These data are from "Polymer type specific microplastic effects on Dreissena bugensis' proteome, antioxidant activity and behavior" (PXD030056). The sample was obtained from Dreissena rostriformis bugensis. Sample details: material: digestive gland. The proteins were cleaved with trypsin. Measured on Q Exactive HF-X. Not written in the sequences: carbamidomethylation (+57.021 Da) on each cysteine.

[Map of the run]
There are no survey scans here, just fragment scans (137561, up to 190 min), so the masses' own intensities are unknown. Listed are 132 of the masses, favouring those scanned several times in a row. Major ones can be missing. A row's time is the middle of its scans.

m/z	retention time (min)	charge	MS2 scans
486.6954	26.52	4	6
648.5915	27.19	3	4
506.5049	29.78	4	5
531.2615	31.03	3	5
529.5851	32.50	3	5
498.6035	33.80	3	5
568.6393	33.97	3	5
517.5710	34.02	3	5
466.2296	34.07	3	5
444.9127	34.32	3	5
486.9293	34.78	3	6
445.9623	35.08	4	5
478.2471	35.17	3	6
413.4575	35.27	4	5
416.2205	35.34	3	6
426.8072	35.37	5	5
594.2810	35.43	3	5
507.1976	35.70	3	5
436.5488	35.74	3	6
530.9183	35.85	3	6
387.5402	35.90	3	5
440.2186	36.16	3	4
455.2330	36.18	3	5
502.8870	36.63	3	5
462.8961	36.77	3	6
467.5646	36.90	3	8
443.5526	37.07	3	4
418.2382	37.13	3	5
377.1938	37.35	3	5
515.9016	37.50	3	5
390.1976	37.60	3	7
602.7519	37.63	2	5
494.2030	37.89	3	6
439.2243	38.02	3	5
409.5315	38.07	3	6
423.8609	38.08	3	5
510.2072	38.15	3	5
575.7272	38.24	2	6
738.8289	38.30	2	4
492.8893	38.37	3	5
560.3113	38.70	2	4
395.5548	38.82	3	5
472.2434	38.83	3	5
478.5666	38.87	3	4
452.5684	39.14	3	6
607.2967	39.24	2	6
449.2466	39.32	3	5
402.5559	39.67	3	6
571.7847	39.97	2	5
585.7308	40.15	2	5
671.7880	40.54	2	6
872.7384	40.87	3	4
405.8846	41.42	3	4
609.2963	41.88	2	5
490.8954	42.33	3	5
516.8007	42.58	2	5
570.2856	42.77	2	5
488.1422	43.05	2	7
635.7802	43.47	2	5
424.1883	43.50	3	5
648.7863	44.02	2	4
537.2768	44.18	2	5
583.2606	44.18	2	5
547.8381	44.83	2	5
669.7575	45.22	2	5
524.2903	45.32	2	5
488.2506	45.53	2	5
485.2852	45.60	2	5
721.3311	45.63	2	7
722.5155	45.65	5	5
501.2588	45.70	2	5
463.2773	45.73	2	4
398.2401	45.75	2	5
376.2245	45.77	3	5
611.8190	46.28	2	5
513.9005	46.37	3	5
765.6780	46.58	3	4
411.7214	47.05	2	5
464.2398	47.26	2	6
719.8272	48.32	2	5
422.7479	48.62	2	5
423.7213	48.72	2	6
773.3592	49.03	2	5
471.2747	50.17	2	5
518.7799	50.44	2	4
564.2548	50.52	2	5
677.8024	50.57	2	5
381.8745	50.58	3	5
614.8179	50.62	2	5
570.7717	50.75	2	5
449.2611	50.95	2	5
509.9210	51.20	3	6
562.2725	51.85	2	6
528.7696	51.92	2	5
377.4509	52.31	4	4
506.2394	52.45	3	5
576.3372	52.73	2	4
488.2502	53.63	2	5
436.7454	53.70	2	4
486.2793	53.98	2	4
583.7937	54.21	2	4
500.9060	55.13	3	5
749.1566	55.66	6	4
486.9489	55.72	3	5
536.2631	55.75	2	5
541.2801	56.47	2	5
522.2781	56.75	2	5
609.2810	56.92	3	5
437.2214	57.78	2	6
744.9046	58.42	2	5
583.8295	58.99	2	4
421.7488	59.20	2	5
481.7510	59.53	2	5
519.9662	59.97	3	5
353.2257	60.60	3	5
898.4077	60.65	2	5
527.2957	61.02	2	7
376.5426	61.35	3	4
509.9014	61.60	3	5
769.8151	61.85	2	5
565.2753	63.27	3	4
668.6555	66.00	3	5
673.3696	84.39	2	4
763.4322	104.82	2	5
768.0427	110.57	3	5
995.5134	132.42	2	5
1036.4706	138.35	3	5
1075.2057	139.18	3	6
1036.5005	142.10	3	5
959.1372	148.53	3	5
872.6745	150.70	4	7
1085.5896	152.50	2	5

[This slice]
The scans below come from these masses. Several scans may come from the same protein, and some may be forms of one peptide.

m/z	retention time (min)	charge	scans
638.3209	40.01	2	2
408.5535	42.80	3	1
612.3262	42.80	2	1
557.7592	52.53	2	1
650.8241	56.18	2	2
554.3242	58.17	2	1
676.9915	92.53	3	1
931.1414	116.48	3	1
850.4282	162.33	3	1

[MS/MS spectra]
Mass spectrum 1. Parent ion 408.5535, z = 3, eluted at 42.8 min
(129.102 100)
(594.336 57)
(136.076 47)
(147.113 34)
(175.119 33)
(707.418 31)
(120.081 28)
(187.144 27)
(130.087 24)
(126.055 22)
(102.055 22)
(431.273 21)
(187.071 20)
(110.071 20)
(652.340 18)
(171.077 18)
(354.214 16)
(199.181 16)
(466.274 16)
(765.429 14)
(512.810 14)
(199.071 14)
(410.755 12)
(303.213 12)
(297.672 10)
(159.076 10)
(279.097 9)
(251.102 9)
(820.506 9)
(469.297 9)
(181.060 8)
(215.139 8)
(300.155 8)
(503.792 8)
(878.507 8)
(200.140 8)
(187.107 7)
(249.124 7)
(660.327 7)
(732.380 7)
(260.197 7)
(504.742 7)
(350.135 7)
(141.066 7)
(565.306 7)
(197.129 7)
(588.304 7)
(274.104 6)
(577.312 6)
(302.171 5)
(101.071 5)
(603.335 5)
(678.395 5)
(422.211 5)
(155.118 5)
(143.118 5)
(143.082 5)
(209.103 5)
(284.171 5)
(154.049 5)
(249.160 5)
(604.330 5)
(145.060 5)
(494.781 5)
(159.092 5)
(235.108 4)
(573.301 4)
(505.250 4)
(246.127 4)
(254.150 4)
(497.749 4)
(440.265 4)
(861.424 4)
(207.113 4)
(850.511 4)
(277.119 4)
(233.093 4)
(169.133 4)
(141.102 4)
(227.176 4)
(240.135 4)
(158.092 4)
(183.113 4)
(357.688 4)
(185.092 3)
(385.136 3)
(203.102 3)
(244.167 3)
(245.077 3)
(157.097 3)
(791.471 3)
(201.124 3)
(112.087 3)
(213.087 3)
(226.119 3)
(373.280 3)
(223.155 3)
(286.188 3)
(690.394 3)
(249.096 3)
Leading candidate: ESGELLYQKR via the M+1 peak 0.99
From: Cilia- and flagella-associated protein 161 (DPMN_116459, A0A9D4QTY8, Dreissena polymorpha)
Annotated peaks: {"immonium Q": 101.071, "a1": 102.055, "immonium R-NH3": 112.087, "immonium Y": 136.076, "y1-NH3": 158.092, "y1": 175.119, "b2-H2O": 199.071, "b3": 274.104, "y2-NH3": 286.188, "y4++": 297.672, "internal GEL": 300.155, "y2": 303.213, "y5++": 354.214, "b4-H2O": 385.136, "y6++": 410.755, "y3": 431.273, "y7-H2O++": 466.274, "y8-H2O++": 494.781, "y8++": 503.792, "y4-NH3": 577.312, "y4": 594.336, "y5-NH3": 690.394, "y5": 707.418, "y6": 820.506}

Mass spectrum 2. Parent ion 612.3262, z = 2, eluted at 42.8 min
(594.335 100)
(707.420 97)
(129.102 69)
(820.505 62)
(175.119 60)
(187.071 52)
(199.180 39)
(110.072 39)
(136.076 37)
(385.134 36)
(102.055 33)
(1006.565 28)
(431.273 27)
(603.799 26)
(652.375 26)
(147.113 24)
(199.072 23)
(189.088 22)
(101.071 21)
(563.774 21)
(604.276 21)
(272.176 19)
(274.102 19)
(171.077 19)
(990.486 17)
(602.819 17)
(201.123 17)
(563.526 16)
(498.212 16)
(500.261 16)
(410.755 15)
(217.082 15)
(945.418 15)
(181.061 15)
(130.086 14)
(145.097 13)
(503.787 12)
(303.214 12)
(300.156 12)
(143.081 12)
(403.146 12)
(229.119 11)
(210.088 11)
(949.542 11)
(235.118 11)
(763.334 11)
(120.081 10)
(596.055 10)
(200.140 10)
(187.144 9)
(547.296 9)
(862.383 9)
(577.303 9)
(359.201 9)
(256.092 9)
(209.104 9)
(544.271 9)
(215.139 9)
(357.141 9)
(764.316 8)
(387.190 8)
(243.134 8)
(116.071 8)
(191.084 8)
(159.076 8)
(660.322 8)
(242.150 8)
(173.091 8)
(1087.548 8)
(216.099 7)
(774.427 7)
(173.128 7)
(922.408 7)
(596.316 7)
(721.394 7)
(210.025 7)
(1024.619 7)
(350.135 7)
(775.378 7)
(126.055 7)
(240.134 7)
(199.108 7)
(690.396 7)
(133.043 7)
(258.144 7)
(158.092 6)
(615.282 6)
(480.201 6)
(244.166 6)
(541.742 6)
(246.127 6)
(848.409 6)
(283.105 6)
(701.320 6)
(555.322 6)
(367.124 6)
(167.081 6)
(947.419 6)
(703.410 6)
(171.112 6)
Leading candidate: ESGELLYQKR via the M+1 peak 0.99
From: Cilia- and flagella-associated protein 161 (DPMN_116459, A0A9D4QTY8, Dreissena polymorpha)
Annotated peaks: {"immonium Q": 101.071, "a1": 102.055, "immonium Y": 136.076, "y1-NH3": 158.092, "internal GE-CO": 159.076, "y1": 175.119, "internal GE": 187.071, "a2": 189.088, "b2-H2O": 199.072, "internal EL-CO": 215.139, "b2": 217.082, "internal EL": 243.134, "b3-H2O": 256.092, "b3": 274.102, "internal GEL": 300.156, "y2": 303.214, "b4-H2O": 385.134, "internal SGEL": 387.190, "b4": 403.146, "y6++": 410.755, "y3": 431.273, "y8++": 503.787, "y4-NH3": 577.303, "y4": 594.335, "parent-H2O++": 602.819, "y5-NH3": 690.396, "y5": 707.420, "y6": 820.505, "y7": 949.542, "y8": 1006.565}

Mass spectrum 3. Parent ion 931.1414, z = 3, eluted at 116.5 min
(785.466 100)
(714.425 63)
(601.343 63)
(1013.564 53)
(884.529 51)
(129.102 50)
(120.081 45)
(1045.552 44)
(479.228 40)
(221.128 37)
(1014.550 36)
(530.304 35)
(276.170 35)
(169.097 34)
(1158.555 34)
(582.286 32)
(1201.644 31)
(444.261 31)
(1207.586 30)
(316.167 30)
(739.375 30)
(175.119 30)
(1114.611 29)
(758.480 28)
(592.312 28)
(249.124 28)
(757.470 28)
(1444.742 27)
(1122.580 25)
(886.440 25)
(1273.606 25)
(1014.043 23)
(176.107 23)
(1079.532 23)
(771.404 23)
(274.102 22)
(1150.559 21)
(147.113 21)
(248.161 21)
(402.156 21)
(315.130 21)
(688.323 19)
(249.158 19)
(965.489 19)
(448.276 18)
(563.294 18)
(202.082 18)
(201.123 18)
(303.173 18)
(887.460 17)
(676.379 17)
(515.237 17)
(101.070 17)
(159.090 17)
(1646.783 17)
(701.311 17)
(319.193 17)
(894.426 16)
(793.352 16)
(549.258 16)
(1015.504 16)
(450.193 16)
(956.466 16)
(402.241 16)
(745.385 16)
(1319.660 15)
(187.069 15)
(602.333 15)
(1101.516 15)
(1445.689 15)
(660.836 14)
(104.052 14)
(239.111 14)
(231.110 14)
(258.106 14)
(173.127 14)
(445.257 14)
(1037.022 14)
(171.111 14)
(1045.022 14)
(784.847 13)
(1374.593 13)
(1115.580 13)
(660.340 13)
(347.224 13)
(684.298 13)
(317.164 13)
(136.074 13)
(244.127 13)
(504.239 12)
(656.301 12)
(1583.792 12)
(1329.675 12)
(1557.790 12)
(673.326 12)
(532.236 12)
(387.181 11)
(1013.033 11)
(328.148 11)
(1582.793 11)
Leading candidate: unassigned

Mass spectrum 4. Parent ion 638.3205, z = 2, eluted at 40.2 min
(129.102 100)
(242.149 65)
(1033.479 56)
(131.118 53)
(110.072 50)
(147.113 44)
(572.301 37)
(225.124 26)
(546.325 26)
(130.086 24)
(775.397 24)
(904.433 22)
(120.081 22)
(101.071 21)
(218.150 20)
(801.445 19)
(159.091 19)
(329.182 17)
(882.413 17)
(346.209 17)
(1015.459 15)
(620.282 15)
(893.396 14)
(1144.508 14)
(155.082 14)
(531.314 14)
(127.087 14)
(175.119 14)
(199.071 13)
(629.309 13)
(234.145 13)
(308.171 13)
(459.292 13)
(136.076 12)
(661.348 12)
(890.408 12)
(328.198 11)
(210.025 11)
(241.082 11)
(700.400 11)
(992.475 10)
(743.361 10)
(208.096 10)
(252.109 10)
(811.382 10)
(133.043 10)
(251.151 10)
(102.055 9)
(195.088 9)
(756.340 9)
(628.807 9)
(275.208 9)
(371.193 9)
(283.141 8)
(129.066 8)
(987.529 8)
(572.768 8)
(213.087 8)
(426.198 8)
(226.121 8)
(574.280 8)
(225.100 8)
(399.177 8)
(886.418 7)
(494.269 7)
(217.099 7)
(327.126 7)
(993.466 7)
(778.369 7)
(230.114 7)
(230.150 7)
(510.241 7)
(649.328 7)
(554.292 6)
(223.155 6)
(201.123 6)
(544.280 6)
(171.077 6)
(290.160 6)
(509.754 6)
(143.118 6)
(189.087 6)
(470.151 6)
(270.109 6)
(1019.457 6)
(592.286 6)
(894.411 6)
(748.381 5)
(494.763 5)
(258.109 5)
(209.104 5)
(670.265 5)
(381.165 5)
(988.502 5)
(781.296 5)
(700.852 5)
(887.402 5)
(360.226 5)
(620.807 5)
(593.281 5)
Leading candidate: LQEENDSLQAK via the M+1 peak 0.90
From: Rab GTPase-binding effector protein 1 (DPMN_015510, A0A9D4N9A3, Dreissena polymorpha)
Annotated peaks: {"immonium Q": 101.071, "immonium E": 102.055, "y1-H2O": 129.102, "y1-NH3": 130.086, "y1": 147.113, "y2-NH3": 201.123, "y2": 218.150, "b2-NH3": 225.124, "b2": 242.149, "y3-H2O": 328.198, "y3-NH3": 329.182, "y3": 346.209, "b3": 371.193, "y4": 459.292, "y5": 546.325, "parent-H2O++": 628.807, "parent-NH3++": 629.309, "y6": 661.348, "y7": 775.397, "y8-H2O": 886.418, "y8-NH3": 887.402, "y8": 904.433, "y9-H2O": 1015.459, "y9": 1033.479, "y10-NH3": 1144.508}

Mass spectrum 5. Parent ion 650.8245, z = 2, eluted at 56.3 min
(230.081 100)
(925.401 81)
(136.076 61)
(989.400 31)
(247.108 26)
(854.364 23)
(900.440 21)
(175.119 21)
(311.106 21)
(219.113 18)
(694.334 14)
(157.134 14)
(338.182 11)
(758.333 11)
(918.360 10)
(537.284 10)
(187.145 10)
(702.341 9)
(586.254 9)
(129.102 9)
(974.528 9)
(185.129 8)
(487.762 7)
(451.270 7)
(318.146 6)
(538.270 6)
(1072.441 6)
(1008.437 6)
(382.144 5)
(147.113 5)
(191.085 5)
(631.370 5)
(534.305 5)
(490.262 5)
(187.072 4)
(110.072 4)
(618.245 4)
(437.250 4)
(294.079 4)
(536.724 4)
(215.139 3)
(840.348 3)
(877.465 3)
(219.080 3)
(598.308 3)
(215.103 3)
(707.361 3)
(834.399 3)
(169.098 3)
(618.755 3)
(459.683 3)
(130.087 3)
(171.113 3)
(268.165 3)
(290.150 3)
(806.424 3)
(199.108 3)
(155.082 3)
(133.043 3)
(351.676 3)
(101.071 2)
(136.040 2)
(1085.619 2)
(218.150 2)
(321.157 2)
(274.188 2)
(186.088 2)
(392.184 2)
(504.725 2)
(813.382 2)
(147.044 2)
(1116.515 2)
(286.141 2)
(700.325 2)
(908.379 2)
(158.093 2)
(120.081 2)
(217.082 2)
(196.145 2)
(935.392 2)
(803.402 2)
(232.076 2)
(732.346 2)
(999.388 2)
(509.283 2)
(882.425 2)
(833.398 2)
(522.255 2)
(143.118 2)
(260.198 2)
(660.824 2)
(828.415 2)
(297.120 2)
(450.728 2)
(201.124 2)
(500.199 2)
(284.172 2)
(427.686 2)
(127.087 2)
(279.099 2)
Leading candidate: AITDPTPDSEVR 0.90
From: Rab GTPase-binding effector protein 1 (DPMN_015510, A0A9D4N9A3, Dreissena polymorpha)
Annotated peaks: {"a2": 157.134, "y1-NH3": 158.093, "y1": 175.119, "b2": 185.129, "b3-H2O": 268.165, "y2": 274.188, "y6++": 351.676, "y8++": 450.728, "y4": 490.262, "y6": 702.341, "y7": 803.402, "y8-H2O": 882.425, "y8": 900.440, "y10": 1116.515}

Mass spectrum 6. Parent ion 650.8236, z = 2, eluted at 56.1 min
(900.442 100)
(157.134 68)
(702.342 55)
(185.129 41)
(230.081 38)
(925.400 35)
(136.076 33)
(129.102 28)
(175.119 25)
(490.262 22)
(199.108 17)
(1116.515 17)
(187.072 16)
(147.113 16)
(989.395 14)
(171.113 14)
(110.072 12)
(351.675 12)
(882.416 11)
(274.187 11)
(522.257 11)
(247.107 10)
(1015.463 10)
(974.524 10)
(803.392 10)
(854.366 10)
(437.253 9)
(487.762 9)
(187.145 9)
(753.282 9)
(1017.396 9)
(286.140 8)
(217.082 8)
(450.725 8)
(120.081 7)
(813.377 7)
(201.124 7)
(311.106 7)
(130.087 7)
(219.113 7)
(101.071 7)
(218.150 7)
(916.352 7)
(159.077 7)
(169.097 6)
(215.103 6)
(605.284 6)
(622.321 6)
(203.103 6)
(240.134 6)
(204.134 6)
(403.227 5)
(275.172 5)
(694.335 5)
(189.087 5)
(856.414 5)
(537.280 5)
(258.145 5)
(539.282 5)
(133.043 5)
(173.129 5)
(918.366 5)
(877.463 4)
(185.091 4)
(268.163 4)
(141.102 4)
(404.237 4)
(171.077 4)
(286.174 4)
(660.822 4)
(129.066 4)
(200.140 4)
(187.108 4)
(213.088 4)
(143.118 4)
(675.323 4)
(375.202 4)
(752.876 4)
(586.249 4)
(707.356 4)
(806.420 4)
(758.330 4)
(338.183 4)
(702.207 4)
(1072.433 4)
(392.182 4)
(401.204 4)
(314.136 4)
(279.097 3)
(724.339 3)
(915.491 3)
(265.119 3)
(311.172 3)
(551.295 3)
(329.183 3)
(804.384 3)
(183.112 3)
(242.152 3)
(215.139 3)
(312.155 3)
The same precursor as scan 5 and at about the same time. The peaks in common include that scan's y2, y4, y6, y6++, y7, y8, y8++ and y10.
Leading candidate: AITDPTPDSEVR 0.99
From: Rab GTPase-binding effector protein 1 (DPMN_015510, A0A9D4N9A3, Dreissena polymorpha)
Annotated peaks: {"a2": 157.134, "internal PT-CO": 171.113, "y1": 175.119, "internal DP-CO": 185.091, "b2": 185.129, "internal IT-CO": 187.145, "internal TD-CO": 189.087, "internal PT": 199.108, "internal DP": 213.088, "internal IT": 215.139, "internal TD": 217.082, "b3-H2O": 268.163, "y2": 274.187, "b3": 286.174, "internal TDP": 314.136, "y6++": 351.675, "b4": 401.204, "y3": 403.227, "y8++": 450.725, "y4": 490.262, "y5": 605.284, "y6": 702.342, "y7": 803.392, "y8": 900.442, "y9": 1015.463, "y10": 1116.515}

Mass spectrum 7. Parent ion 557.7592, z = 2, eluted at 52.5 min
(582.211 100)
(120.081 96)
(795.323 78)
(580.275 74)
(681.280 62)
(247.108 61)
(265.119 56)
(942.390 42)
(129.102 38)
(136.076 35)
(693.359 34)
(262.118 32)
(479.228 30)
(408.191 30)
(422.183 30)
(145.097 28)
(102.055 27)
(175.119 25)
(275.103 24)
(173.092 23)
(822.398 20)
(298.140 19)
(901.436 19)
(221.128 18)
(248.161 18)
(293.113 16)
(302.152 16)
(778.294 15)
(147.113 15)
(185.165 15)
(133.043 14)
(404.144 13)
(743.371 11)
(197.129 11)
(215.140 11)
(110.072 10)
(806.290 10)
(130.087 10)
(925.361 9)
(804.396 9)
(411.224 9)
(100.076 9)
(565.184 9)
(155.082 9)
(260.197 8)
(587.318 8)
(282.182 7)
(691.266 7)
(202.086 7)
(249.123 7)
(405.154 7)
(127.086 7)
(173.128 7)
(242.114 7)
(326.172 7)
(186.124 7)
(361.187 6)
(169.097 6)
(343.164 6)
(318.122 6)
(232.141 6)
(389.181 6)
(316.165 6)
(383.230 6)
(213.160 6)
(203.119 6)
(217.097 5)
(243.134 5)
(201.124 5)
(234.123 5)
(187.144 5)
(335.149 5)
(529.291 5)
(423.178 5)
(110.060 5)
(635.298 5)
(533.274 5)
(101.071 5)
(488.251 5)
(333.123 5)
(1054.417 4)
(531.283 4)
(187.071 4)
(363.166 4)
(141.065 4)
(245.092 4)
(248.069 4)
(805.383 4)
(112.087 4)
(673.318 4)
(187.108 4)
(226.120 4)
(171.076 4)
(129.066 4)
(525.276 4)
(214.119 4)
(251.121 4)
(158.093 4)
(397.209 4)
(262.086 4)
Leading candidate: EYEITACTK 0.99
From: Cilia- and flagella-associated protein 161 (DPMN_116459, A0A9D4QTY8, Dreissena polymorpha)
Annotated peaks: {"a1": 102.055, "y1-H2O": 129.102, "y1-NH3": 130.087, "immonium C(cam)": 133.043, "immonium Y": 136.076, "y1": 147.113, "y2": 248.161, "a2": 265.119, "b2-H2O": 275.103, "b2": 293.113, "internal TAC": 333.123, "b3-H2O": 404.144, "y3": 408.191, "y4": 479.228, "y5": 580.275, "y6": 693.359, "y7-H2O": 804.396, "y7-NH3": 805.383, "y7": 822.398}

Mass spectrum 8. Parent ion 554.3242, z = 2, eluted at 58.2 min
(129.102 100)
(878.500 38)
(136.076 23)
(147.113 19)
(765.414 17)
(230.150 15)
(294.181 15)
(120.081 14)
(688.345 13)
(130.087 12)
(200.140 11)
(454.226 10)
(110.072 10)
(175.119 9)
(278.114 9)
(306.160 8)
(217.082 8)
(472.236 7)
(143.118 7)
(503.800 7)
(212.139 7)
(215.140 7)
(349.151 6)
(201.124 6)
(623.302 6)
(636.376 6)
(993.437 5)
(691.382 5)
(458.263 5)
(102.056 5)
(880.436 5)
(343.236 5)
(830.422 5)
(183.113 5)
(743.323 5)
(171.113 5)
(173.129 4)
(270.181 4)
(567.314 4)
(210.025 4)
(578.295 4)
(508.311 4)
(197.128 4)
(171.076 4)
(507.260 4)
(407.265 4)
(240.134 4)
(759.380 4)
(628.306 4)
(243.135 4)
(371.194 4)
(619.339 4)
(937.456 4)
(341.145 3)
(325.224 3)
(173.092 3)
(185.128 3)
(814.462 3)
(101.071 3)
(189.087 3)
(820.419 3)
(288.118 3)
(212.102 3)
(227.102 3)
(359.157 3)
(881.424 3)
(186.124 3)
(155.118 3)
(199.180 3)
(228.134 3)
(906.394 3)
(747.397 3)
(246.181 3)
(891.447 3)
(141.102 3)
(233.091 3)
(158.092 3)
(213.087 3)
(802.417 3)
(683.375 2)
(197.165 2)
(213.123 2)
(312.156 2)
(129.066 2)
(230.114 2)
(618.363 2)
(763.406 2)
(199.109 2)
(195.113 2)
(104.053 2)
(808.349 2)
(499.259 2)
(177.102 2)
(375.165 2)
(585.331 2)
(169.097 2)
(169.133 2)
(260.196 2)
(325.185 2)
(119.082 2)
Leading candidate: TKLEQTIFK 0.99
From: Cilia- and flagella-associated protein 161 (DPMN_116459, A0A9D4QTY8, Dreissena polymorpha)
Annotated peaks: {"immonium Q": 101.071, "immonium E": 102.056, "immonium F": 120.081, "y1-H2O": 129.102, "y1-NH3": 130.087, "y1": 147.113, "b2-H2O": 212.139, "b2-NH3": 213.123, "b2": 230.150, "y2": 294.181, "b3-H2O": 325.224, "internal EQT-H2O": 341.145, "b3": 343.236, "internal EQT": 359.157, "internal LEQ": 371.194, "y3": 407.265, "y8++": 503.800, "y4": 508.311, "y5-H2O": 618.363, "y5-NH3": 619.339, "y5": 636.376, "b6-H2O": 683.375, "y6-H2O": 747.397, "y6": 765.414, "b7": 814.462, "y7": 878.500}

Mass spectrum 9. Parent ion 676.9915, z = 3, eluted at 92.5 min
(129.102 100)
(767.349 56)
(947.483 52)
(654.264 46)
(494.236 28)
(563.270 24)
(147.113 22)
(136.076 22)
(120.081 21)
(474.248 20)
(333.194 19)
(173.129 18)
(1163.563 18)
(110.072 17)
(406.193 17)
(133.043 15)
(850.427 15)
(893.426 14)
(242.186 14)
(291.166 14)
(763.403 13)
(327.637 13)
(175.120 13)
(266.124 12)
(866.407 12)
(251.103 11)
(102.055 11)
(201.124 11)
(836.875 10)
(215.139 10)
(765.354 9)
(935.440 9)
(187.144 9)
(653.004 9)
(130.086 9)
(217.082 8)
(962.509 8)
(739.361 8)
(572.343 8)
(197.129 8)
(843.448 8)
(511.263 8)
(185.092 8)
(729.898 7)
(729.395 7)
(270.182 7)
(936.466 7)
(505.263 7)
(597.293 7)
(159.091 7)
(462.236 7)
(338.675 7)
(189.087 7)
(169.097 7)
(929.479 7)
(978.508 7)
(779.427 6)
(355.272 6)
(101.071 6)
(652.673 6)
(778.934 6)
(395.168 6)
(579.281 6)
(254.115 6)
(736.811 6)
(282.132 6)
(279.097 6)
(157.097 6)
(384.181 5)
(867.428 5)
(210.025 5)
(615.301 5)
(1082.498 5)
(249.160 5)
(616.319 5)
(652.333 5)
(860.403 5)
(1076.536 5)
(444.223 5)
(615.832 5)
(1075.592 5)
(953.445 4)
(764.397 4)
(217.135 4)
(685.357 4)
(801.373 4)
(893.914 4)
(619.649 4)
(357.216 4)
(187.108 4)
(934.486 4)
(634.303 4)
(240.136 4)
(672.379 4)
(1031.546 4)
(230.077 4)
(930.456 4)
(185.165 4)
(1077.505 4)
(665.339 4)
Leading candidate: HQEVCLVSEPSSLTEWK 0.99
From: Cilia- and flagella-associated protein 161 (DPMN_116459, A0A9D4QTY8, Dreissena polymorpha)
Annotated peaks: {"immonium Q": 101.071, "immonium E": 102.055, "immonium H": 110.072, "y1-H2O": 129.102, "y1-NH3": 130.086, "immonium C(cam)": 133.043, "y1": 147.113, "immonium W": 159.091, "b2": 266.124, "b5++": 327.637, "y2": 333.194, "b6++": 384.181, "b3": 395.168, "y3-H2O": 444.223, "y3": 462.236, "y8++": 474.248, "b4": 494.236, "internal PSSLTE": 615.301, "b5": 654.264, "a6": 739.361, "y6": 763.403, "b6": 767.349, "y7": 850.427, "b7": 866.407, "y8-H2O": 929.479, "y8-NH3": 930.456, "b8-H2O": 935.440, "y8": 947.483, "b8": 953.445, "y9": 1076.536, "b9": 1082.498, "y10": 1163.563}

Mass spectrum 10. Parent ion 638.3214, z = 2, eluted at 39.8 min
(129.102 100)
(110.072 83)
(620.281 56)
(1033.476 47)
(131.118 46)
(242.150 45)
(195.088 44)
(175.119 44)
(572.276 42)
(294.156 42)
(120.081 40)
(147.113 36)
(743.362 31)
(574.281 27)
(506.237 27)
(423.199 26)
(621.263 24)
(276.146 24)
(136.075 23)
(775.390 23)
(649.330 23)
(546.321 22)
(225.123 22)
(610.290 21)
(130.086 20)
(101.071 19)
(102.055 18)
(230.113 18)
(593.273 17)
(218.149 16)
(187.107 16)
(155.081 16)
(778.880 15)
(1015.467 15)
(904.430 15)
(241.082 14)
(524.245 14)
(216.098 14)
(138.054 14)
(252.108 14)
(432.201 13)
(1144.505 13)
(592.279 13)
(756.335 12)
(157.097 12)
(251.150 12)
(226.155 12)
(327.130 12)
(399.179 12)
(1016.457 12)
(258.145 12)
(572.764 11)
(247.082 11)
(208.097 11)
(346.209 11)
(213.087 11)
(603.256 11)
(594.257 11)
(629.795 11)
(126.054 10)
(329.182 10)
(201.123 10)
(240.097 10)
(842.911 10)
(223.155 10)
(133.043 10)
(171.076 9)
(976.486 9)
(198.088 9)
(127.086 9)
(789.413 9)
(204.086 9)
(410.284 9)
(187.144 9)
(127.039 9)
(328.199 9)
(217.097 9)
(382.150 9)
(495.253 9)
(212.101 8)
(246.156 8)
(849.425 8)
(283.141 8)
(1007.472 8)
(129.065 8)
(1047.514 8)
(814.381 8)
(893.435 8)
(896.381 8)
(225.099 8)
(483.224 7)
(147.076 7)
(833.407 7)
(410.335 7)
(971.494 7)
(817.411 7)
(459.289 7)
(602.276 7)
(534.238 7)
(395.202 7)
Leading candidate: LQEENDSLQAK via the M+1 peak 0.90
From: Rab GTPase-binding effector protein 1 (DPMN_015510, A0A9D4N9A3, Dreissena polymorpha)
Annotated peaks: {"immonium Q": 101.071, "immonium E": 102.055, "y1-H2O": 129.102, "y1-NH3": 130.086, "y1": 147.113, "y2-NH3": 201.123, "y2": 218.149, "b2-NH3": 225.123, "b2": 242.150, "y3-NH3": 329.182, "y3": 346.209, "y4": 459.289, "y5": 546.321, "y10-NH3++": 572.764, "y7": 775.390, "y8": 904.430, "y9-H2O": 1015.467, "y9-NH3": 1016.457, "y9": 1033.476, "y10-NH3": 1144.505}

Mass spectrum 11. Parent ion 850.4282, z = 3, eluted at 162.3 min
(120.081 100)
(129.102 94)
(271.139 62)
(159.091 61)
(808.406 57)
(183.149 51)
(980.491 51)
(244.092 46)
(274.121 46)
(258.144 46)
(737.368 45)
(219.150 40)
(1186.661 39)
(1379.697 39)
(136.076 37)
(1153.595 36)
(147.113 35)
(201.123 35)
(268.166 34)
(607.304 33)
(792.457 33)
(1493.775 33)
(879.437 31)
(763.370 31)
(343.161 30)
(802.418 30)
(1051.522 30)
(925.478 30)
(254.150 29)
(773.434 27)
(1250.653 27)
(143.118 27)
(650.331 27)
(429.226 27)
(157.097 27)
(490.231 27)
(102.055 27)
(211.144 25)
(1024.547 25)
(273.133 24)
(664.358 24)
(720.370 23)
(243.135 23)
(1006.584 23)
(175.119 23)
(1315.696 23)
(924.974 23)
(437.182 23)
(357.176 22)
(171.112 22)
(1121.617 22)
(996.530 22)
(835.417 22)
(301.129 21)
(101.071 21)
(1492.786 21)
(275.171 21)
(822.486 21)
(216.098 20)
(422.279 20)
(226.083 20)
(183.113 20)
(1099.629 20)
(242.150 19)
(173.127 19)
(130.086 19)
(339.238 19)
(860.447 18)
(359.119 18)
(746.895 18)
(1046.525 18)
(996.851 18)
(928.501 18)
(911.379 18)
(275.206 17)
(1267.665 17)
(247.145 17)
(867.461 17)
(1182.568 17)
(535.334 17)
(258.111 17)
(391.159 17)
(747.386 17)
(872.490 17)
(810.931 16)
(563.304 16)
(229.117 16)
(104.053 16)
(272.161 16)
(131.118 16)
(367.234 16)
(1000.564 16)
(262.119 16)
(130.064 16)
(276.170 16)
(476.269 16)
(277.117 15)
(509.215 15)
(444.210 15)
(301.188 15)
Leading candidate: VGNWNEDIQLEEDTLKEFLQK via the M+1 peak 0.99
From: Cilia- and flagella-associated protein 161 (DPMN_116459, A0A9D4QTY8, Dreissena polymorpha)
Annotated peaks: {"immonium Q": 101.071, "immonium E": 102.055, "immonium F": 120.081, "a2": 129.102, "y1-NH3": 130.086, "y1": 147.113, "b2": 157.097, "immonium W": 159.091, "y2-NH3": 258.144, "y4++": 268.166, "b3": 271.139, "y2": 275.171, "internal DIQ": 357.176, "internal NED": 359.119, "y4": 535.334, "y5": 664.358, "y12++": 746.895, "y6": 792.457, "y13-NH3++": 802.418, "y13++": 810.931, "y14++": 867.461, "b8-NH3": 911.379, "y15++": 924.974, "y15++ isotope": 925.478, "y16-H2O++": 980.491, "y8": 1006.584, "y17++": 1046.525, "y9": 1121.617, "y10": 1250.653, "y11": 1379.697, "y12": 1492.786}

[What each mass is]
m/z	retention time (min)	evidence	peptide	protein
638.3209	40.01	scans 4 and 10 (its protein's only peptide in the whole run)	LQEENDSLQAK via the M+1 peak	Rab GTPase-binding effector protein 1 (A0A9D4N9A3) (rests on one peptide)
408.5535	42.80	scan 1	ESGELLYQKR via the M+1 peak	Cilia- and flagella-associated protein 161 (A0A9D4QTY8)
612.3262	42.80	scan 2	ESGELLYQKR via the M+1 peak	Cilia- and flagella-associated protein 161 (A0A9D4QTY8)
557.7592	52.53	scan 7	EYEITACTK	Cilia- and flagella-associated protein 161 (A0A9D4QTY8)
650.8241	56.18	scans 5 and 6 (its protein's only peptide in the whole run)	AITDPTPDSEVR	Rab GTPase-binding effector protein 1 (A0A9D4N9A3) (rests on one peptide)
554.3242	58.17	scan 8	TKLEQTIFK	Cilia- and flagella-associated protein 161 (A0A9D4QTY8)
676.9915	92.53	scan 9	HQEVCLVSEPSSLTEWK	Cilia- and flagella-associated protein 161 (A0A9D4QTY8)
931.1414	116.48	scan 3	no label	-
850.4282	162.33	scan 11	VGNWNEDIQLEEDTLKEFLQK via the M+1 peak	Cilia- and flagella-associated protein 161 (A0A9D4QTY8)

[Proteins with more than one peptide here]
- Scans 1, 2, 7, 8, 9 and 11: 5 peptides of Cilia- and flagella-associated protein 161 (DPMN_116459, A0A9D4QTY8, Dreissena polymorpha). These scans cover residues 12-32, 34-52, 180-196 and 246-254 of its 295 residues.
- Scans 4, 5, 6 and 10: 2 peptides of Rab GTPase-binding effector protein 1 (DPMN_015510, A0A9D4N9A3, Dreissena polymorpha). These scans cover residues 529-540 and 697-707 of its 977 residues.